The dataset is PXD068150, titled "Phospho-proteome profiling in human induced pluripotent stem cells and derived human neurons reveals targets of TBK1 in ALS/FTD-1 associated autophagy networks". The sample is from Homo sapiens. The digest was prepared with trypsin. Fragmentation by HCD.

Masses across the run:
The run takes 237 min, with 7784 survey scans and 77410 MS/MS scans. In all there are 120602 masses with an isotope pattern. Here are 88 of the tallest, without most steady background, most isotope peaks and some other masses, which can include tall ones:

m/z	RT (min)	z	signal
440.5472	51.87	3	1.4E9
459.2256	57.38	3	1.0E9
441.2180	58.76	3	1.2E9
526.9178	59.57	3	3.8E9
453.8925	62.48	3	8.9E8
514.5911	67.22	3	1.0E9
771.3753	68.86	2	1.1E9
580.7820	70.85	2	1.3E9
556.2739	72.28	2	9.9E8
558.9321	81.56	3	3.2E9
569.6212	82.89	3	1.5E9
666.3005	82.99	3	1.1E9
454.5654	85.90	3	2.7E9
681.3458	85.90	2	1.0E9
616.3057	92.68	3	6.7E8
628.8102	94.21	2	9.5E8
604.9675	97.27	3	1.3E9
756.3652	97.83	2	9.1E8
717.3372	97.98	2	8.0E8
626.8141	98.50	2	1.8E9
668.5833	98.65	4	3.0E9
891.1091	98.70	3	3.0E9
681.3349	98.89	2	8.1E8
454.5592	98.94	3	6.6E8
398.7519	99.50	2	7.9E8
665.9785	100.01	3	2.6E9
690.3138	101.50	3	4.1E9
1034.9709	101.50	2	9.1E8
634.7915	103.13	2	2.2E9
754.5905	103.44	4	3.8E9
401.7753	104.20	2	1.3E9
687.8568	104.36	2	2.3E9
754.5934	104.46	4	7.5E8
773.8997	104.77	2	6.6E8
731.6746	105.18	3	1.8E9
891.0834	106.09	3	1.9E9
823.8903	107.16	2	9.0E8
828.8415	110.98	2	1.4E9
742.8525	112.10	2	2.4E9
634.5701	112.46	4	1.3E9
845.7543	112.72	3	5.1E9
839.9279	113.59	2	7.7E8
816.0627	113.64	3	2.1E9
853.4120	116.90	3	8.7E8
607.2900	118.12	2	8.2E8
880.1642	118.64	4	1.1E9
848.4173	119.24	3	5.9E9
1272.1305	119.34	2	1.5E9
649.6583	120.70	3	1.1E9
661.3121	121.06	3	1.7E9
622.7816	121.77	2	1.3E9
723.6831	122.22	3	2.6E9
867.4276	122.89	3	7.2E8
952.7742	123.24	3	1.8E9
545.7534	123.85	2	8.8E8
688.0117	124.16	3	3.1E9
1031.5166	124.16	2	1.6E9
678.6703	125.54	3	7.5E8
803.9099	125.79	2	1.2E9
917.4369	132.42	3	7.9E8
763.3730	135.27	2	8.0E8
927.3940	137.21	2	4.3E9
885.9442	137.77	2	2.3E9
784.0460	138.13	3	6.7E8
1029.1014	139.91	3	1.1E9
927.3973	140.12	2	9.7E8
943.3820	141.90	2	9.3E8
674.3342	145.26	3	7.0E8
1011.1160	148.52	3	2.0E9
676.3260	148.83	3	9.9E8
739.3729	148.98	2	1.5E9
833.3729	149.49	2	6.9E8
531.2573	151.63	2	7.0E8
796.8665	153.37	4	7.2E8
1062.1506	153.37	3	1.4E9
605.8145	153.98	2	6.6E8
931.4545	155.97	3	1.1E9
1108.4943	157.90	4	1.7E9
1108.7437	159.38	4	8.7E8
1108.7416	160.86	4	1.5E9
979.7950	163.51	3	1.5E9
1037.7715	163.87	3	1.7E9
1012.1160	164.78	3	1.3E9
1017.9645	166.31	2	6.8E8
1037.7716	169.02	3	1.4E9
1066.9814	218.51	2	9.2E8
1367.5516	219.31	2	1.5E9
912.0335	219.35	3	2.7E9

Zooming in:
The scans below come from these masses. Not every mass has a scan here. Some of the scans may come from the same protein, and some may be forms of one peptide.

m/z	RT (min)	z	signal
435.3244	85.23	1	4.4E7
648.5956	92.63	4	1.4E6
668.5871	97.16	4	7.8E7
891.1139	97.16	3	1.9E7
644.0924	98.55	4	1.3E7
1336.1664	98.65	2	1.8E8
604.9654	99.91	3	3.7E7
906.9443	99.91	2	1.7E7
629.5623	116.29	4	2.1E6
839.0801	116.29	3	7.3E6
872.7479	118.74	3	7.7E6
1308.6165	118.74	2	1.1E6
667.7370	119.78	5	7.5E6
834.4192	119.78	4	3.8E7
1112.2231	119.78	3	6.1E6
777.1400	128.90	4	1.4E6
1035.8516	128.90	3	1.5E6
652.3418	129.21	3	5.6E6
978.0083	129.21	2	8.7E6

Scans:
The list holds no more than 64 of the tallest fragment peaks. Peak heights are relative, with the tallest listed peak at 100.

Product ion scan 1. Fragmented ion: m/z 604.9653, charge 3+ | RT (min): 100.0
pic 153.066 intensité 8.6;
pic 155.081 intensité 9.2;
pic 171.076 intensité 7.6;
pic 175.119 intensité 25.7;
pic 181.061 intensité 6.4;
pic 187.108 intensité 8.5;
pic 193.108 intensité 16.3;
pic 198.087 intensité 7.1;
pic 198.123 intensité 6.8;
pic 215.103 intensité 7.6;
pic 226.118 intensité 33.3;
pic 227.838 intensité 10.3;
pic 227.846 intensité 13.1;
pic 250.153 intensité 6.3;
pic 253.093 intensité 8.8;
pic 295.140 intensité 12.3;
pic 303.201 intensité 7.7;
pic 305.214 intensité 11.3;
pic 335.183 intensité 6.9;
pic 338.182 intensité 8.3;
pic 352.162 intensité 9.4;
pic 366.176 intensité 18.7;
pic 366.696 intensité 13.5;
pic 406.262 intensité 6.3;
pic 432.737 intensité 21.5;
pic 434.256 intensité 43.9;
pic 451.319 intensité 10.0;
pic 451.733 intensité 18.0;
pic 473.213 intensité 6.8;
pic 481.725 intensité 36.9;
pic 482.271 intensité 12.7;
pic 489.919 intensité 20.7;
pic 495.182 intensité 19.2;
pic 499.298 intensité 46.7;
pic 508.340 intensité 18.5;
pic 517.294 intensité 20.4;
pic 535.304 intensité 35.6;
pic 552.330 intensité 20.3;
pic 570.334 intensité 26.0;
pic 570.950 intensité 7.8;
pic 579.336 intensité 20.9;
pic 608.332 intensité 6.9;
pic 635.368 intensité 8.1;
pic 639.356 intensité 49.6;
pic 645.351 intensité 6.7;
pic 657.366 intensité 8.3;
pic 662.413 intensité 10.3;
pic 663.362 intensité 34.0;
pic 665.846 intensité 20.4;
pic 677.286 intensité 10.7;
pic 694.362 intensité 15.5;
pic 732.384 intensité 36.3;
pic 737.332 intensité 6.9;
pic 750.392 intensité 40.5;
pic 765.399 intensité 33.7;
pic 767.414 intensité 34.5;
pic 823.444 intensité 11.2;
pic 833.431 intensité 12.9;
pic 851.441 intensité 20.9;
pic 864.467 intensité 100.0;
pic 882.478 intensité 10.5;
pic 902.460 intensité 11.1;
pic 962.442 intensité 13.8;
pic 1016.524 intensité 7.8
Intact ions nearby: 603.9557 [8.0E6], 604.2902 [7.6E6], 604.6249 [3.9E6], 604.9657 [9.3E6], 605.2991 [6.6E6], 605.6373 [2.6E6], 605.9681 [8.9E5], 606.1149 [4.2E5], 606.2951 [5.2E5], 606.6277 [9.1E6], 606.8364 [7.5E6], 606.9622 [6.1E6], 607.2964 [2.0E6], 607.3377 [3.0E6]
Peak identities: 175.119 (y1), 198.123 (internal PQ-28), 226.118 (internal PQ), 250.153 (y4^2+), 305.214 (cleaved tag), 406.262 (a1), 432.737 (y8-98^2+), 434.256 (b1), 473.213 (y8-17^2+), 481.725 (y8^2+), 482.271 (y4-17), 499.298 (y4), 517.294 (b2-18), 535.304 (b2), 570.334 (y5), 635.368 (a3), 639.356 (y6-98), 645.351 (b3-18), 663.362 (b3), 732.384 (b4-18), 737.332 (y6), 750.392 (b4), 767.414 (y7-98), 823.444 (a5), 833.431 (b5-18), 851.441 (b5), 864.467 (y8-98), 962.442 (y8)
Candidate sequences:
  [+304.2071]-ETQSTPQS[+79.9663]APQVR | high
From: Ras GTPase-activating protein nGAP (RASAL2, Q9UJF2)

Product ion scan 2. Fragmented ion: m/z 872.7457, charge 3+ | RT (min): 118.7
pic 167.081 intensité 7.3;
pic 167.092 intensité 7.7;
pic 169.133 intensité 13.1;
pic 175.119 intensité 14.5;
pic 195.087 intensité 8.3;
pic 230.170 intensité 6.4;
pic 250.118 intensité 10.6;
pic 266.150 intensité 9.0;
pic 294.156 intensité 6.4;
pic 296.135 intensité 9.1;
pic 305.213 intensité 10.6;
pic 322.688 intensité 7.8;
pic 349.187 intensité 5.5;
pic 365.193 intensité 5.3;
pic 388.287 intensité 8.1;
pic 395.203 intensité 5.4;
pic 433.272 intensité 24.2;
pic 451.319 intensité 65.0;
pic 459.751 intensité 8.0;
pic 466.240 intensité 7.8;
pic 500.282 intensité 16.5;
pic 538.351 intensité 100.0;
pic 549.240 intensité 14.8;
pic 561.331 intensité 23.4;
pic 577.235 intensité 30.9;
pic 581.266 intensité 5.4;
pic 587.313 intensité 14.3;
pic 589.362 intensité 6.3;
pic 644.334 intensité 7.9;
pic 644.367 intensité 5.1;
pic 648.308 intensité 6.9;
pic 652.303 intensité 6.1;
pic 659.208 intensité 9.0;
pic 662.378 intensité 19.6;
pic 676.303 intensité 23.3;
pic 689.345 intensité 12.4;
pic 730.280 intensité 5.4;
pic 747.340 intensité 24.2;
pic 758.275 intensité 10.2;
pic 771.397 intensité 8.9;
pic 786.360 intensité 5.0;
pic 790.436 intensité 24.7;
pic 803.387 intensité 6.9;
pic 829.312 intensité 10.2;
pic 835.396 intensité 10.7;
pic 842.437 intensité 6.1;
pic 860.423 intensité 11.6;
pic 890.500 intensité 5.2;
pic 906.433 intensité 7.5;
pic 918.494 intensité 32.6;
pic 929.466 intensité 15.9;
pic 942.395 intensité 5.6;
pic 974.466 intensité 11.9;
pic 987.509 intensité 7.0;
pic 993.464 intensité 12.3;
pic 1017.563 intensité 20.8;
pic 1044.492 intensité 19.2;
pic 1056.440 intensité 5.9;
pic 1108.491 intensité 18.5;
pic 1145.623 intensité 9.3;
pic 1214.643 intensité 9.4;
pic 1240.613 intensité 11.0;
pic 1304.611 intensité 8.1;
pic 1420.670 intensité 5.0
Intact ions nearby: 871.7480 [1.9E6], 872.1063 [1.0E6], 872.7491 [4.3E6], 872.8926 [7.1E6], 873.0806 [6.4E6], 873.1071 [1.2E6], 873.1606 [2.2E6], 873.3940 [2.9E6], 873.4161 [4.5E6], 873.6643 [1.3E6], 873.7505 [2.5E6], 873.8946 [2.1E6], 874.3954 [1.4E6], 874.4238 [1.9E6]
Peak identities: 175.119 (y1), 305.213 (cleaved tag), 433.272 (b1), 500.282 (y4), 561.331 (b2), 587.313 (y5), 644.367 (b3-18), 662.378 (b3), 771.397 (y7-64), 790.436 (b4), 835.396 (y7), 842.437 (y8-64), 890.500 (a5), 906.433 (y8), 918.494 (b5), 929.466 (y9-64), 993.464 (y9), 1017.563 (b6), 1044.492 (y10-64), 1108.491 (y10), 1145.623 (b7), 1214.643 (b8-98), 1240.613 (y12-64), 1304.611 (y12)
Candidate sequences:
  [+304.2071]-QQTQQVQS[+79.9663]PVDSATM[+15.9949]SPVER | high
From: Ras GTPase-activating protein nGAP (RASAL2, Q9UJF2)

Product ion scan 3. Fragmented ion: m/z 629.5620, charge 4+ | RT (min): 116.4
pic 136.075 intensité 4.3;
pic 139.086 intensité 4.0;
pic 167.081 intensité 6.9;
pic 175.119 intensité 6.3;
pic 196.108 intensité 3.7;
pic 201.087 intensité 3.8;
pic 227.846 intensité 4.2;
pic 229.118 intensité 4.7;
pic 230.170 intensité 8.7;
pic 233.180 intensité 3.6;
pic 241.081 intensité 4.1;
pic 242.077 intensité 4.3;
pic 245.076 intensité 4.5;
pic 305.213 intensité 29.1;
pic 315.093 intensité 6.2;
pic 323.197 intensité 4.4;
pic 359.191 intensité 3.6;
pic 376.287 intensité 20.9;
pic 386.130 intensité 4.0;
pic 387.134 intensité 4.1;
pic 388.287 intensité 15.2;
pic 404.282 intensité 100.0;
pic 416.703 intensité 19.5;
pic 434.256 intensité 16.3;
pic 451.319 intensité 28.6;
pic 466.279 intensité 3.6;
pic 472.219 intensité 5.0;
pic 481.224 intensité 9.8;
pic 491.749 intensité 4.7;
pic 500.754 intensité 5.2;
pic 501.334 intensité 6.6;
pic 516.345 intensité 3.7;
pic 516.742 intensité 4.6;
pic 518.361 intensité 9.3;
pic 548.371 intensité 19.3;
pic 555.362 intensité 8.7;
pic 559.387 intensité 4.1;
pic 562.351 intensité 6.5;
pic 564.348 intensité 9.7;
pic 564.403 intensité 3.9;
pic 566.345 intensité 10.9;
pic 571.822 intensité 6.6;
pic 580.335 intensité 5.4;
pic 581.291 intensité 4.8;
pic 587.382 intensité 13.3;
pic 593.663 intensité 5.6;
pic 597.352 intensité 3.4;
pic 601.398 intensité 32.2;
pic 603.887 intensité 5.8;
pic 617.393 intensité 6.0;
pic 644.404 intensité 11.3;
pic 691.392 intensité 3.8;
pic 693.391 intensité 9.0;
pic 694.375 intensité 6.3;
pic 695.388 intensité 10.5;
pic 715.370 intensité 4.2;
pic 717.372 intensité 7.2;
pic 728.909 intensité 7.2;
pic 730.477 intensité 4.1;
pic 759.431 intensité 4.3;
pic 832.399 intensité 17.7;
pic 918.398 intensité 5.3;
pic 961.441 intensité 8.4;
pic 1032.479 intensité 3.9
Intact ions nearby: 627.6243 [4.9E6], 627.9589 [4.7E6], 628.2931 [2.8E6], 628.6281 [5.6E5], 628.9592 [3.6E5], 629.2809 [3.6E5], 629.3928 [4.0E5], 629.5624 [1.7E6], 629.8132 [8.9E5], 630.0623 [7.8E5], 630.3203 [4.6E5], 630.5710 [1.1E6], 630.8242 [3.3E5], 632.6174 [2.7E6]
Peak identities: 305.213 (cleaved tag), 434.256 (b1), 451.319 (y1), 564.348 (y4^2+), 566.345 (y2), 691.392 (internal EEK[+304.2071]), 693.391 (y6^2+), 695.388 (y3), 717.372 (b4-98), 728.909 (y7^2+), 832.399 (b5-98), 961.441 (b6-98), 1032.479 (b7-98)
Candidate sequences:
  [+304.2071]-EVS[+79.9663]DDEAEEK[+304.2071]EDK[+304.2071] | high
From: Heat shock protein HSP 90-alpha (HSP90AA1, P07900)

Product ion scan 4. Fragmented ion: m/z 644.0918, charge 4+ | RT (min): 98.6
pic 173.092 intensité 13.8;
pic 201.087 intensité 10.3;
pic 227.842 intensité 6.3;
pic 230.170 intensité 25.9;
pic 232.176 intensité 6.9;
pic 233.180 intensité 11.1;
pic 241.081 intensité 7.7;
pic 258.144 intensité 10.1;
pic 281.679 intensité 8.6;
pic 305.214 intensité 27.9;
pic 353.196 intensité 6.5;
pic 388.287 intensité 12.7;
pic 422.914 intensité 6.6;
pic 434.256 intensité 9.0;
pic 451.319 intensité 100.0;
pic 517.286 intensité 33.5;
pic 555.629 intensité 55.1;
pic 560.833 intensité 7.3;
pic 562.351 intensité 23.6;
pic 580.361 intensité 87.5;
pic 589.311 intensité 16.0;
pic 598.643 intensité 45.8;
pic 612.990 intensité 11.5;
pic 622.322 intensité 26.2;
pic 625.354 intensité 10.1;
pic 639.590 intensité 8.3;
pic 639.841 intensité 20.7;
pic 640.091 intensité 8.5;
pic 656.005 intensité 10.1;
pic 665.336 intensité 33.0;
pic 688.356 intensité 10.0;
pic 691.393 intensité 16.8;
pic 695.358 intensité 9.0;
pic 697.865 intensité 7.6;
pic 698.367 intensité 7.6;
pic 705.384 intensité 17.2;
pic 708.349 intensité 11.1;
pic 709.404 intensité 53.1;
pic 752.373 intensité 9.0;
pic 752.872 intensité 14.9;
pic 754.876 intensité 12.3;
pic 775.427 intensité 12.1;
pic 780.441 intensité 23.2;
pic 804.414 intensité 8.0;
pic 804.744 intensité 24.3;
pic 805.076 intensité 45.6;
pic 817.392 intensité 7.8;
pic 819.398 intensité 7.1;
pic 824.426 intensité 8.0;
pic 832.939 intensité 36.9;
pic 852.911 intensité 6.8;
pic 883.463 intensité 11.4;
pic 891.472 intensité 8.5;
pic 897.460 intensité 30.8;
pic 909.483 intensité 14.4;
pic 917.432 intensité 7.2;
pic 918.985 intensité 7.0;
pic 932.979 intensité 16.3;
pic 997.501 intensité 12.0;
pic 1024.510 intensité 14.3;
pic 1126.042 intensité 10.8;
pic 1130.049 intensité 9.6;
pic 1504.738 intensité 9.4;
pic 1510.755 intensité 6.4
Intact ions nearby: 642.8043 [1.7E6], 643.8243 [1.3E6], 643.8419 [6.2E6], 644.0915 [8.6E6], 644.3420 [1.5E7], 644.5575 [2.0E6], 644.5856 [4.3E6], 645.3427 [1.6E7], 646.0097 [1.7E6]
Peak identities: 173.092 (internal EA-28), 201.087 (internal EA), 281.679 (y2-18^2+), 305.214 (cleaved tag), 353.196 (b3^2+), 422.914 (b5^3+), 434.256 (b1), 451.319 (y1), 517.286 (b8^3+), 555.629 (b9^3+), 560.833 (b4-17^2+), 562.351 (y2-18), 580.361 (y2), 598.643 (b10^3+), 622.322 (b11^3+), 625.354 (b5-17^2+), 639.590 (prec-18^4+), 639.841 (prec-17^4+), 640.091 (prec-17^4+ isotope), 665.336 (b12^3+), 688.356 (b3-17), 691.393 (y3-18), 705.384 (b3), 708.349 (b13^3+), 709.404 (y3), 775.427 (b8^2+), 780.441 (y4), 824.426 (b9-17^2+), 832.939 (b9^2+), 891.472 (y5-18), 897.460 (b10^2+), 909.483 (y5), 932.979 (b11^2+), 997.501 (b12^2+), 1024.510 (y6)
Candidate sequences:
  [+304.2071]-ERDK[+304.2071]EVS[-18.0106]DDEAEEK[+304.2071] | medium
  [+304.2071]-ERDK[+304.2071]EVSD[-18.0106]DEAEEK[+304.2071] | very low
From: Heat shock protein HSP 90-alpha (HSP90AA1, P07900)

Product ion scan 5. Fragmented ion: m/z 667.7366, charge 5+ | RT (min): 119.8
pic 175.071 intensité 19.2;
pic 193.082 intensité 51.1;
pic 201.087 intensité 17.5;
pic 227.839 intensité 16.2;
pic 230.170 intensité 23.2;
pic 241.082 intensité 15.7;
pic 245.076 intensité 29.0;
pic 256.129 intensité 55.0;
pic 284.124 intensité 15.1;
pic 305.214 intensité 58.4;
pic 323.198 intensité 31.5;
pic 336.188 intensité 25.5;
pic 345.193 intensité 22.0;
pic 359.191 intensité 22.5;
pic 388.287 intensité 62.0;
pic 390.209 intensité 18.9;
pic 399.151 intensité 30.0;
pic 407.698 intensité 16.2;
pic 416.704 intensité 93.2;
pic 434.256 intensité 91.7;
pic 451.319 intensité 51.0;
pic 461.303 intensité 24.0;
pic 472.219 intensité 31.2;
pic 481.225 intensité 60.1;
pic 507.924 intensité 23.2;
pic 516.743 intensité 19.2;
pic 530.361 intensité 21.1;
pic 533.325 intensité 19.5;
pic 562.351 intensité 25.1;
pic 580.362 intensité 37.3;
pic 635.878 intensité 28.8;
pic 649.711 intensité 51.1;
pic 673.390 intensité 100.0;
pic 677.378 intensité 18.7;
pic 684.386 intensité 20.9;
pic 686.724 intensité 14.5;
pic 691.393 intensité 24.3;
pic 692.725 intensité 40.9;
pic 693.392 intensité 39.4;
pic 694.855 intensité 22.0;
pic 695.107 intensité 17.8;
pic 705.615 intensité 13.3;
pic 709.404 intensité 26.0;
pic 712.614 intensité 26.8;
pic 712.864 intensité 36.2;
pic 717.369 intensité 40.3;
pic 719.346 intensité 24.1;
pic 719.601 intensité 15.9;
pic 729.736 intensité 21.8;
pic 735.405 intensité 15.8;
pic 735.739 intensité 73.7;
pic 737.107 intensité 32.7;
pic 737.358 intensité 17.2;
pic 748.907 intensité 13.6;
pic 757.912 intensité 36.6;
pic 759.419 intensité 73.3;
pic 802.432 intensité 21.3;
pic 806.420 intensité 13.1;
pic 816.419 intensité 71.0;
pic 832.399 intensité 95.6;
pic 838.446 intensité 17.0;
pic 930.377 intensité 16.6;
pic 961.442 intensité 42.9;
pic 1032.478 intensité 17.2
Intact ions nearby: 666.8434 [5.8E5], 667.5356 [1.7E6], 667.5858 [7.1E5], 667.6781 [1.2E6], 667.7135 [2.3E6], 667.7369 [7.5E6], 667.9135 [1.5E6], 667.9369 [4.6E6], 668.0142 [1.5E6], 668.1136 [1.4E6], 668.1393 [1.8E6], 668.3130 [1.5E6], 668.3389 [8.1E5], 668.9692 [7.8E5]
Peak identities: 201.087 (internal EA), 245.076 (internal DE), 305.214 (cleaved tag), 434.256 (b1), 451.319 (y1), 533.325 (b2), 562.351 (y2-18), 580.362 (y2), 635.878 (y5^2+), 649.711 (y8^3+), 677.378 (internal K[+304.2071]ED), 684.386 (y6-18^2+), 691.393 (y3-18), 692.725 (y9^3+), 693.392 (y6^2+), 709.404 (y3), 717.369 (b4-98), 735.739 (y10^3+), 748.907 (y7-18^2+), 757.912 (y7^2+), 759.419 (y11^3+), 802.432 (y12^3+), 806.420 (internal EK[+304.2071]ED), 832.399 (b5-98), 838.446 (y4), 930.377 (b5), 961.442 (b6-98), 1032.478 (b7-98)
Candidate sequences:
  [+304.2071]-EVS[+79.9663]DDEAEEK[+304.2071]EDK[+304.2071]EEEK[+304.2071] | high
From: Heat shock protein HSP 90-alpha (HSP90AA1, P07900)

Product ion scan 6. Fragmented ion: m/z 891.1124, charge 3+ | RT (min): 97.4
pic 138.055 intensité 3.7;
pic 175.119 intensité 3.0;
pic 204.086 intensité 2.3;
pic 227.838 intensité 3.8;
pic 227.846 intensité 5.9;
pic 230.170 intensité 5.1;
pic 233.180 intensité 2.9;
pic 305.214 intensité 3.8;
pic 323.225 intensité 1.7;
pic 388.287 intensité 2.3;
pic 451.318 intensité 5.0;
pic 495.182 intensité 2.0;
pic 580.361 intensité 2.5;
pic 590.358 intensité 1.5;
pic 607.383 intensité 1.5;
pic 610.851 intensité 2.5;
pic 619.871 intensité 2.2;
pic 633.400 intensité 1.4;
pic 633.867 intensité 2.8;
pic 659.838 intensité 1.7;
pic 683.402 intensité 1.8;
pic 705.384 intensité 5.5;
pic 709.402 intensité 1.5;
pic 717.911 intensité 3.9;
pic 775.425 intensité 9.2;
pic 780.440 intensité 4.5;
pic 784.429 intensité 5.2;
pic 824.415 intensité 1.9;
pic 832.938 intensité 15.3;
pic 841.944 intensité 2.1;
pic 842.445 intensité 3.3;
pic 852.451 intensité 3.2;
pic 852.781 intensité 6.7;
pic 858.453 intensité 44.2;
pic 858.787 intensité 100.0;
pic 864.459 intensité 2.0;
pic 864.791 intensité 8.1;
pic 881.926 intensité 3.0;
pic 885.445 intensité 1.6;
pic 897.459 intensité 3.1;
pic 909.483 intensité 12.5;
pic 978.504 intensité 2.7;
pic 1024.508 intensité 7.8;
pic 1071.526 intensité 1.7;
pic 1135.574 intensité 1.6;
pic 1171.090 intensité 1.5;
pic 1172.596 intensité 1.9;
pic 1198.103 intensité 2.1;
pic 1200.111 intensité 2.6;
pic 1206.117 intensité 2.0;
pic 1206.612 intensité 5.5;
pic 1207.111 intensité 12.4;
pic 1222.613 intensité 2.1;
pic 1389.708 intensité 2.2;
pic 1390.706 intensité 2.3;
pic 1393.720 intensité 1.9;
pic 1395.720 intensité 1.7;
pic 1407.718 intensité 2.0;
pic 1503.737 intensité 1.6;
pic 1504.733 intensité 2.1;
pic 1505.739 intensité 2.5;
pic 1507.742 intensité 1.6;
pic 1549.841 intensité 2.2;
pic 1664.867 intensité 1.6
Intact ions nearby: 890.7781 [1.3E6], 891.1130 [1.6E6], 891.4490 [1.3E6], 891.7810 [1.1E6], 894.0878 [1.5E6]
Peak identities: 305.214 (cleaved tag), 451.318 (y1), 580.361 (y2), 590.358 (b2), 633.867 (b5^2+), 683.402 (b6^2+), 705.384 (b3), 709.402 (y3), 717.911 (b7-98^2+), 775.425 (b8-98^2+), 780.440 (y4), 824.415 (b8^2+), 832.938 (b9-98^2+), 858.453 (prec-98^3+), 858.787 (prec-98^3+ isotope), 881.926 (b9^2+), 897.459 (b10-98^2+), 909.483 (y5), 1024.508 (y6), 1549.841 (b8-98), 1664.867 (b9-98)
Candidate sequences:
  [+304.2071]-ERDK[+304.2071]EVS[+79.9663]DDEAEEK[+304.2071] | high
From: Heat shock protein HSP 90-alpha (HSP90AA1, P07900)

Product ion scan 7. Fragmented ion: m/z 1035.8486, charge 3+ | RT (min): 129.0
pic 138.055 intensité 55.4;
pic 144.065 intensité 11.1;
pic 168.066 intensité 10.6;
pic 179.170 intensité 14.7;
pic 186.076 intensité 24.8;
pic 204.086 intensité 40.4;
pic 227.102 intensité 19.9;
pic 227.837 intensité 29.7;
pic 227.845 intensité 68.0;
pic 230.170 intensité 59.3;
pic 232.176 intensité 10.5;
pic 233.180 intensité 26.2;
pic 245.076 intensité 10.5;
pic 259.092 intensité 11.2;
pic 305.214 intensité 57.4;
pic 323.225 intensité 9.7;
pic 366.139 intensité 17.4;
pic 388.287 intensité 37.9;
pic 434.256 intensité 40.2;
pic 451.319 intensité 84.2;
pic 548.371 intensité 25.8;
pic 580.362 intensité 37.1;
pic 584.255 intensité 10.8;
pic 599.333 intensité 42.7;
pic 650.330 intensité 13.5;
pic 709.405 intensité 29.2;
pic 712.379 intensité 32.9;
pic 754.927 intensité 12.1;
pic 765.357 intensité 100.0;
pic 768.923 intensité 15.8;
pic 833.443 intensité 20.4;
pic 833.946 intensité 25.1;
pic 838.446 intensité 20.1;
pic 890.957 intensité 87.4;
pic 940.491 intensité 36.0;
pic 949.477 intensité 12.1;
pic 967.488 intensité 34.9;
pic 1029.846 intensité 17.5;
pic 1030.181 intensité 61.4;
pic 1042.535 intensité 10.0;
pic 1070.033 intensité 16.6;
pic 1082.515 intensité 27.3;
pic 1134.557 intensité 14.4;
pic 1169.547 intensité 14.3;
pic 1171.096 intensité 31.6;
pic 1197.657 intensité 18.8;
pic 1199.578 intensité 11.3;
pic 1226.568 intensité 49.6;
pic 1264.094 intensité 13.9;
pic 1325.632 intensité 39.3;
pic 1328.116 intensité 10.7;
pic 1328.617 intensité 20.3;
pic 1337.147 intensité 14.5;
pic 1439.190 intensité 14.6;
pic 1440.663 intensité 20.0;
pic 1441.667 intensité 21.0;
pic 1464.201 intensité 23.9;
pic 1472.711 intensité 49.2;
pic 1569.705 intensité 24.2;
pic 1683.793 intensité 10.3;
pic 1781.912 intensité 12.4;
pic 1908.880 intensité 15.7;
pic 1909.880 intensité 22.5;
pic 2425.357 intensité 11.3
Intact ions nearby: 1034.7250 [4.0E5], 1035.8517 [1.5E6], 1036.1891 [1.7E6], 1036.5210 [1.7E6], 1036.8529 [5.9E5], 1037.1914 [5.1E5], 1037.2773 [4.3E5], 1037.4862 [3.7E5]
Peak identities: 227.102 (internal PE), 245.076 (internal ED), 259.092 (internal EE), 305.214 (cleaved tag), 434.256 (b1), 451.319 (y1), 580.362 (y2), 584.255 (internal PEIED), 599.333 (b5^2+), 650.330 (b3), 709.405 (y3), 712.379 (b7^2+), 765.357 (b4), 768.923 (b8^2+), 833.443 (b9^2+), 833.946 (b9^2+ isotope), 838.446 (y4), 890.957 (b10^2+), 940.491 (b11^2+), 949.477 (y5-18), 967.488 (y5), 1029.846 (prec-18^3+), 1030.181 (prec-17^3+), 1070.033 (b14^2+), 1082.515 (y6), 1134.557 (b15^2+), 1169.547 (y7), 1171.096 (y15^2+), 1197.657 (b5), 1226.568 (y8), 1325.632 (y9), 1328.116 (b18^2+), 1328.617 (b18^2+ isotope), 1440.663 (y10), 1441.667 (y10 isotope), 1569.705 (y11), 1908.880 (y14), 1909.880 (y14 isotope)
Candidate sequences:
  [+304.2071]-ESEDK[+304.2071]PEIEDVGSDEEEEK[+304.2071] | high
From: Heat shock protein HSP 90-alpha (HSP90AA1, P07900)

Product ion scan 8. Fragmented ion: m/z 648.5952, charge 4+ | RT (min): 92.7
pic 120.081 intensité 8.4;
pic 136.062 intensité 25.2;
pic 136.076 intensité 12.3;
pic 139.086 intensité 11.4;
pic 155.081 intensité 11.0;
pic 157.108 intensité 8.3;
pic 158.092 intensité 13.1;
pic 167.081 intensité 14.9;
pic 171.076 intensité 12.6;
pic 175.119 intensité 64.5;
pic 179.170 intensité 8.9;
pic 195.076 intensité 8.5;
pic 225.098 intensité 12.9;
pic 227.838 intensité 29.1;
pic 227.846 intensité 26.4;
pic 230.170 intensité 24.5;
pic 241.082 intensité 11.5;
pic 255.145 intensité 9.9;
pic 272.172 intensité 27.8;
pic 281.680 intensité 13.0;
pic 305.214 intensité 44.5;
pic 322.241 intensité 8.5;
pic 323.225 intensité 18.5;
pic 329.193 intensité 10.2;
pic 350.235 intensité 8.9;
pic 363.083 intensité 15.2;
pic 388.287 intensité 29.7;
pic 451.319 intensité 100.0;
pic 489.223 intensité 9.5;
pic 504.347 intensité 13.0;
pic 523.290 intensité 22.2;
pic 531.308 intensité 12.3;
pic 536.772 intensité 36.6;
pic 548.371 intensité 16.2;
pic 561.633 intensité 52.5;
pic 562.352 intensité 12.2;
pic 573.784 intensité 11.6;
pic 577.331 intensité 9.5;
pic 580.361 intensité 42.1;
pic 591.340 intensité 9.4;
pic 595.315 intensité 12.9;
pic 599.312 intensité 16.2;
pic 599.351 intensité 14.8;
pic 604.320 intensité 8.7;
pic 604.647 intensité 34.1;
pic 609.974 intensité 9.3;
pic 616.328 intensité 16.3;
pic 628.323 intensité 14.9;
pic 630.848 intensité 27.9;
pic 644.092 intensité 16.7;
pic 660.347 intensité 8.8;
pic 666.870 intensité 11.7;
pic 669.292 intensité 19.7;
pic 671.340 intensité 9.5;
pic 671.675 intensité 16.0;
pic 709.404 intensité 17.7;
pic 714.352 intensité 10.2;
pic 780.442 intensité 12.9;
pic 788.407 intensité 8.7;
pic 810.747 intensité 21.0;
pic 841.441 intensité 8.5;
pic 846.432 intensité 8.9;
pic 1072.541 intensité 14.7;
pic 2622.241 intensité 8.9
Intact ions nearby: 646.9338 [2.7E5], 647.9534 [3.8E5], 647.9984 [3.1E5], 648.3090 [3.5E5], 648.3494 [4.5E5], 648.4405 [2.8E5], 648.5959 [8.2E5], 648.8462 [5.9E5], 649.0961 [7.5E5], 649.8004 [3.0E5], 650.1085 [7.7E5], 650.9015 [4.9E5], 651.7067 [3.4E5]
Compared with scan 6, the neutral mass is about 79.96 Da lighter. Shared peaks include that scan's y1, y2, y3 and y4.
Peak identities: 281.680 (y2-18^2+), 305.214 (cleaved tag), 451.319 (y1), 523.290 (b8^3+), 561.633 (b9^3+), 562.352 (y2-18), 580.361 (y2), 604.647 (b10^3+), 628.323 (b11^3+), 644.092 (prec-18^4+), 671.340 (b12^3+), 671.675 (b12^3+ isotope), 709.404 (y3), 714.352 (b13^3+), 780.442 (y4)
Candidate sequences:
  [+304.2071]-ERDK[+304.2071]EVSDDEAEEK[+304.2071] | medium
From: Heat shock protein HSP 90-alpha (HSP90AA1, P07900), if the peptide is right

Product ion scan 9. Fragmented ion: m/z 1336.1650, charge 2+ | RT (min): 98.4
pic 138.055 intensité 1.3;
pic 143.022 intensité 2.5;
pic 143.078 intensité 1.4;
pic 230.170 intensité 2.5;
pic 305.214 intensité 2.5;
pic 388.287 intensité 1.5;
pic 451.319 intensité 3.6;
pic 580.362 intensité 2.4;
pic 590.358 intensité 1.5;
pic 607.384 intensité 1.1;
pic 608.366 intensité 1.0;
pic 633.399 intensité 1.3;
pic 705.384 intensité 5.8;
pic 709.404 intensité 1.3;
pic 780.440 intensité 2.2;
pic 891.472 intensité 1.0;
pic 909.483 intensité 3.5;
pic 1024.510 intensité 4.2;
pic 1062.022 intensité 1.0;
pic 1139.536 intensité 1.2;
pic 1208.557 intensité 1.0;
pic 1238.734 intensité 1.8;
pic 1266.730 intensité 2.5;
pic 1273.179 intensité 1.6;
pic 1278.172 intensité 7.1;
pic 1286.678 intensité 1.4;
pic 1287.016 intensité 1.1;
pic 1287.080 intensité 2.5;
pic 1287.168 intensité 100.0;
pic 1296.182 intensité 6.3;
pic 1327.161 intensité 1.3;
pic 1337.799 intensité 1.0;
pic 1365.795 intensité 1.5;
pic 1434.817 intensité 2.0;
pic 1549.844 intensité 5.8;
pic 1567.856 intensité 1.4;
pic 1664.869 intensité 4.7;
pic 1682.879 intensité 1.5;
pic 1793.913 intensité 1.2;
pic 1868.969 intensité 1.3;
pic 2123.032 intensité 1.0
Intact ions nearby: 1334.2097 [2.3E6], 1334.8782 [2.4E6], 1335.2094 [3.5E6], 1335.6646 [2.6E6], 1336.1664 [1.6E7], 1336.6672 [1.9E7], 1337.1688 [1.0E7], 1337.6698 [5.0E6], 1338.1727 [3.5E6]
Same neutral mass as scan 6, at another charge. The peaks in common include that scan's b2, b3, y1, y2, y3, y4, y5 and y6.
Peak identities: 305.214 (cleaved tag), 451.319 (y1), 580.362 (y2), 590.358 (b2), 705.384 (b3), 709.404 (y3), 780.440 (y4), 891.472 (y5-18), 909.483 (y5), 1024.510 (y6), 1062.022 (b13-98^2+), 1139.536 (y7), 1208.557 (y8-98), 1238.734 (a5), 1266.730 (b5), 1287.168 (prec-98^2+), 1327.161 (prec-18^2+), 1337.799 (a6), 1365.795 (b6), 1434.817 (b7-98), 1549.844 (b8-98), 1664.869 (b9-98), 1793.913 (b10-98), 1868.969 (y11-98), 2123.032 (b13-98)
Candidate sequences:
  [+304.2071]-ERDK[+304.2071]EVS[+79.9663]DDEAEEK[+304.2071] | high
From: Heat shock protein HSP 90-alpha (HSP90AA1, P07900)

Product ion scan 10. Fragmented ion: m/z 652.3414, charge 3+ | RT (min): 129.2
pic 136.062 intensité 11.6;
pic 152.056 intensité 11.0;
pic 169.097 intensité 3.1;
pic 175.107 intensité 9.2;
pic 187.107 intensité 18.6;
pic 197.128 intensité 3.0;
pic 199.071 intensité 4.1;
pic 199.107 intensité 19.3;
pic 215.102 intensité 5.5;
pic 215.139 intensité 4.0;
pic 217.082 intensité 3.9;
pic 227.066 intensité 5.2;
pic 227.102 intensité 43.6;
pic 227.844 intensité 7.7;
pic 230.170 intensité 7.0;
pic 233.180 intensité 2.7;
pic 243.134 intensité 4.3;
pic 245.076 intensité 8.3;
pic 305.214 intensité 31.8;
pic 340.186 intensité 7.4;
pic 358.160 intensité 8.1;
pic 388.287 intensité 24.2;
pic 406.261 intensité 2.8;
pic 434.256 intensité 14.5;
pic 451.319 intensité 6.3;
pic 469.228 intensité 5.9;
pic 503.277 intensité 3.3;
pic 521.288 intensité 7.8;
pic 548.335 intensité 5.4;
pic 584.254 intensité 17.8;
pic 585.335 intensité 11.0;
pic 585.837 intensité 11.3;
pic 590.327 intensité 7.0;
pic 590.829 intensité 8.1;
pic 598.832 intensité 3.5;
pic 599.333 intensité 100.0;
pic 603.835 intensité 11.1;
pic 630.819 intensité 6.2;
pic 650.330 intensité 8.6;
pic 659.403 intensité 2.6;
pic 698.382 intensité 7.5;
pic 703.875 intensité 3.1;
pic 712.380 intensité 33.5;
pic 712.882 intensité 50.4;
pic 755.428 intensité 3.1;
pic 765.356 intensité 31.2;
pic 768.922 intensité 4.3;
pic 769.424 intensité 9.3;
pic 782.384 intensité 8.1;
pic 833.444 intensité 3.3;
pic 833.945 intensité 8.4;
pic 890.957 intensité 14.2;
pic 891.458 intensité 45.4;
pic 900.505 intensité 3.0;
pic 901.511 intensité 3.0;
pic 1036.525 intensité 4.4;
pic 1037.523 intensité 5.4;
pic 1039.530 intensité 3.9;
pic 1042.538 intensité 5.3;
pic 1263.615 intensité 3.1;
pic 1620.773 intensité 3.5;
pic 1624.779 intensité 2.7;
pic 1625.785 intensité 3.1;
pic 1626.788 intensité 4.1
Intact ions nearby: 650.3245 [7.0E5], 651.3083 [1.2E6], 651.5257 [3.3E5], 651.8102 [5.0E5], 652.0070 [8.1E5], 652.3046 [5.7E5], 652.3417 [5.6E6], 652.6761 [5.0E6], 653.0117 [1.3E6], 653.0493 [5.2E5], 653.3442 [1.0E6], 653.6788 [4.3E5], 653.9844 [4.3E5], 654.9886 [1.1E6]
Relative to scan 7, the neutral mass is about 1150.52 Da lighter. The peaks in common include scan 7's b1, b3, b4, b5^2+, b7^2+, b8^2+, b9^2+ and b10^2+. Moved by the same mass: scan 7's y9 to 175.107 (y2 here).
Peak identities: 175.107 (y2), 305.214 (cleaved tag), 340.186 (internal PEI), 358.160 (internal IED), 406.261 (a1), 434.256 (b1), 469.228 (internal PEIE), 503.277 (b2-18), 521.288 (b2), 584.254 (internal PEIED), 590.327 (b5-18^2+), 590.829 (b5-18^2+ isotope), 599.333 (b5^2+), 650.330 (b3), 659.403 (internal K[+304.2071]PE), 712.380 (b7^2+), 712.882 (b7^2+ isotope), 765.356 (b4), 768.922 (b8^2+), 833.444 (b9^2+), 890.957 (b10^2+)
Candidate sequences:
  [+304.2071]-ESEDK[+304.2071]PEIEDVG | high
From: Heat shock protein HSP 90-alpha (HSP90AA1, P07900)

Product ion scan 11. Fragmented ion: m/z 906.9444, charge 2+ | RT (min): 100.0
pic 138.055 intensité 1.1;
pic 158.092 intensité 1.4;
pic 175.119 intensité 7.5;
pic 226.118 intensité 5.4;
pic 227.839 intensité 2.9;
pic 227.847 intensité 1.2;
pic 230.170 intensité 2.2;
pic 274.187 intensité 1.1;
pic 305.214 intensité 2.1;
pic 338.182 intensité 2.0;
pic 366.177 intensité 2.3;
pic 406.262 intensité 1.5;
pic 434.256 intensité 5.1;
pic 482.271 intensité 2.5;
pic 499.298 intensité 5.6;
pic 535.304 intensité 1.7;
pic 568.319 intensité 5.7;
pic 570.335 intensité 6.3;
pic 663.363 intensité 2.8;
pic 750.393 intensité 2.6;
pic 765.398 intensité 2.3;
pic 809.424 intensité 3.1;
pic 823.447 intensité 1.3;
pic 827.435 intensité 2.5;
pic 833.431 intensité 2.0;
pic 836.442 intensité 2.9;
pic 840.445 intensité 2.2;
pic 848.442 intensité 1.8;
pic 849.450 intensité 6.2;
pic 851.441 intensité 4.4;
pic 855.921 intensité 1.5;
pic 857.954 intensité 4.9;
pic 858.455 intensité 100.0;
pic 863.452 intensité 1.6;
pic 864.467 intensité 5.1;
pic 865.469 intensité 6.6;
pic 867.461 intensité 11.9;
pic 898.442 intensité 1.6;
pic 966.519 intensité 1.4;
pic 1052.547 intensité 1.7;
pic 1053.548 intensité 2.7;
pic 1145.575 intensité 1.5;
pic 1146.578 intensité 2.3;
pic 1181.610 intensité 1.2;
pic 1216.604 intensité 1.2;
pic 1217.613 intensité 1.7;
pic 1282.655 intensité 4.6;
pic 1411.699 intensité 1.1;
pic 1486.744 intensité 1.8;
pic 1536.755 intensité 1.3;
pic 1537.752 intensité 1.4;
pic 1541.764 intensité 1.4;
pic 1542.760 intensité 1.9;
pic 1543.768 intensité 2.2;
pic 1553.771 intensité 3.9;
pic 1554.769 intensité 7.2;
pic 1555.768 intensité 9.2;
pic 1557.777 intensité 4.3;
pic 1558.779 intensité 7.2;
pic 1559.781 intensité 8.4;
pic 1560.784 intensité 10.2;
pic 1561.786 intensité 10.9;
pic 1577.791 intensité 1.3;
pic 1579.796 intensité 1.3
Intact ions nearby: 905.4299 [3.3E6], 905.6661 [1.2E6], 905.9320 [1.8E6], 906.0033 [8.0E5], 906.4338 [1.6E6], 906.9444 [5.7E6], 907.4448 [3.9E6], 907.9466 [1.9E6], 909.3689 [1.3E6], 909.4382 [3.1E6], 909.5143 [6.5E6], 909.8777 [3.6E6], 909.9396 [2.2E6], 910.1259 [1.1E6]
Same neutral mass as scan 1, at another charge and at about the same time. Shared peaks include that scan's b1, b2, b3, b4, b5, y1, y4 and y5.
Peak identities: 158.092 (y1-17), 175.119 (y1), 274.187 (y2), 305.214 (cleaved tag), 406.262 (a1), 434.256 (b1), 482.271 (y4-17), 499.298 (y4), 535.304 (b2), 570.335 (y5), 663.363 (b3), 750.393 (b4), 823.447 (a5), 833.431 (b5-18), 851.441 (b5), 857.954 (prec-98^2+), 864.467 (y8-98), 1052.547 (y10-98), 1145.575 (b8-98), 1216.604 (b9-98), 1217.613 (b9-98 isotope)
Candidate sequences:
  [+304.2071]-ETQSTPQS[+79.9663]APQVR | high
From: Ras GTPase-activating protein nGAP (RASAL2, Q9UJF2)

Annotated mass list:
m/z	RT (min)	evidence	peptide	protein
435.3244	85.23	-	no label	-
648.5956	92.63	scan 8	[+304.2071]-ERDK[+304.2071]EVSDDEAEEK[+304.2071] (uncertain)	HSP90AA1, if the peptide is right
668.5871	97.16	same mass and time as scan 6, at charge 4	[+304.2071]-ERDK[+304.2071]EVS[+79.9663]DDEAEEK[+304.2071]	HSP90AA1
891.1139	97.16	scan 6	[+304.2071]-ERDK[+304.2071]EVS[+79.9663]DDEAEEK[+304.2071]	HSP90AA1
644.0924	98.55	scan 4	[+304.2071]-ERDK[+304.2071]EVS[-18.0106]DDEAEEK[+304.2071] (site uncertain)	HSP90AA1
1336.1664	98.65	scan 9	[+304.2071]-ERDK[+304.2071]EVS[+79.9663]DDEAEEK[+304.2071]	HSP90AA1
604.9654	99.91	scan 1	[+304.2071]-ETQSTPQS[+79.9663]APQVR	RASAL2
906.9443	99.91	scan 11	[+304.2071]-ETQSTPQS[+79.9663]APQVR	RASAL2
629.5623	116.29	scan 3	[+304.2071]-EVS[+79.9663]DDEAEEK[+304.2071]EDK[+304.2071]	HSP90AA1
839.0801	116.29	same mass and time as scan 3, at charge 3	[+304.2071]-EVS[+79.9663]DDEAEEK[+304.2071]EDK[+304.2071]	HSP90AA1
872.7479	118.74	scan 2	[+304.2071]-QQTQQVQS[+79.9663]PVDSATM[+15.9949]SPVER	RASAL2
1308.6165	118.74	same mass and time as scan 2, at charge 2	[+304.2071]-QQTQQVQS[+79.9663]PVDSATM[+15.9949]SPVER	RASAL2
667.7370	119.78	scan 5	[+304.2071]-EVS[+79.9663]DDEAEEK[+304.2071]EDK[+304.2071]EEEK[+304.2071]	HSP90AA1
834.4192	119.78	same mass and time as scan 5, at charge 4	[+304.2071]-EVS[+79.9663]DDEAEEK[+304.2071]EDK[+304.2071]EEEK[+304.2071]	HSP90AA1
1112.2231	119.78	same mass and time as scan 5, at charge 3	[+304.2071]-EVS[+79.9663]DDEAEEK[+304.2071]EDK[+304.2071]EEEK[+304.2071]	HSP90AA1
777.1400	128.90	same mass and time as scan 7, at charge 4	[+304.2071]-ESEDK[+304.2071]PEIEDVGSDEEEEK[+304.2071]	HSP90AA1
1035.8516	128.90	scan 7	[+304.2071]-ESEDK[+304.2071]PEIEDVGSDEEEEK[+304.2071]	HSP90AA1
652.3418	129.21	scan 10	[+304.2071]-ESEDK[+304.2071]PEIEDVG	HSP90AA1
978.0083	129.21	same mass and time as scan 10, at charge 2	[+304.2071]-ESEDK[+304.2071]PEIEDVG	HSP90AA1

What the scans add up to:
- Scans 1, 2 and 11: 2 peptides of Ras GTPase-activating protein nGAP (RASAL2, Q9UJF2). These scans cover residues 751-763 and 939-958 of its 1139 residues.
- Scans 3, 4, 5, 6, 7, 9 and 10: 5 peptides of Heat shock protein HSP 90-alpha (HSP90AA1, P07900). These scans cover residues 225-245 and 251-269 of its 732 residues. Scan 8 may belong here too.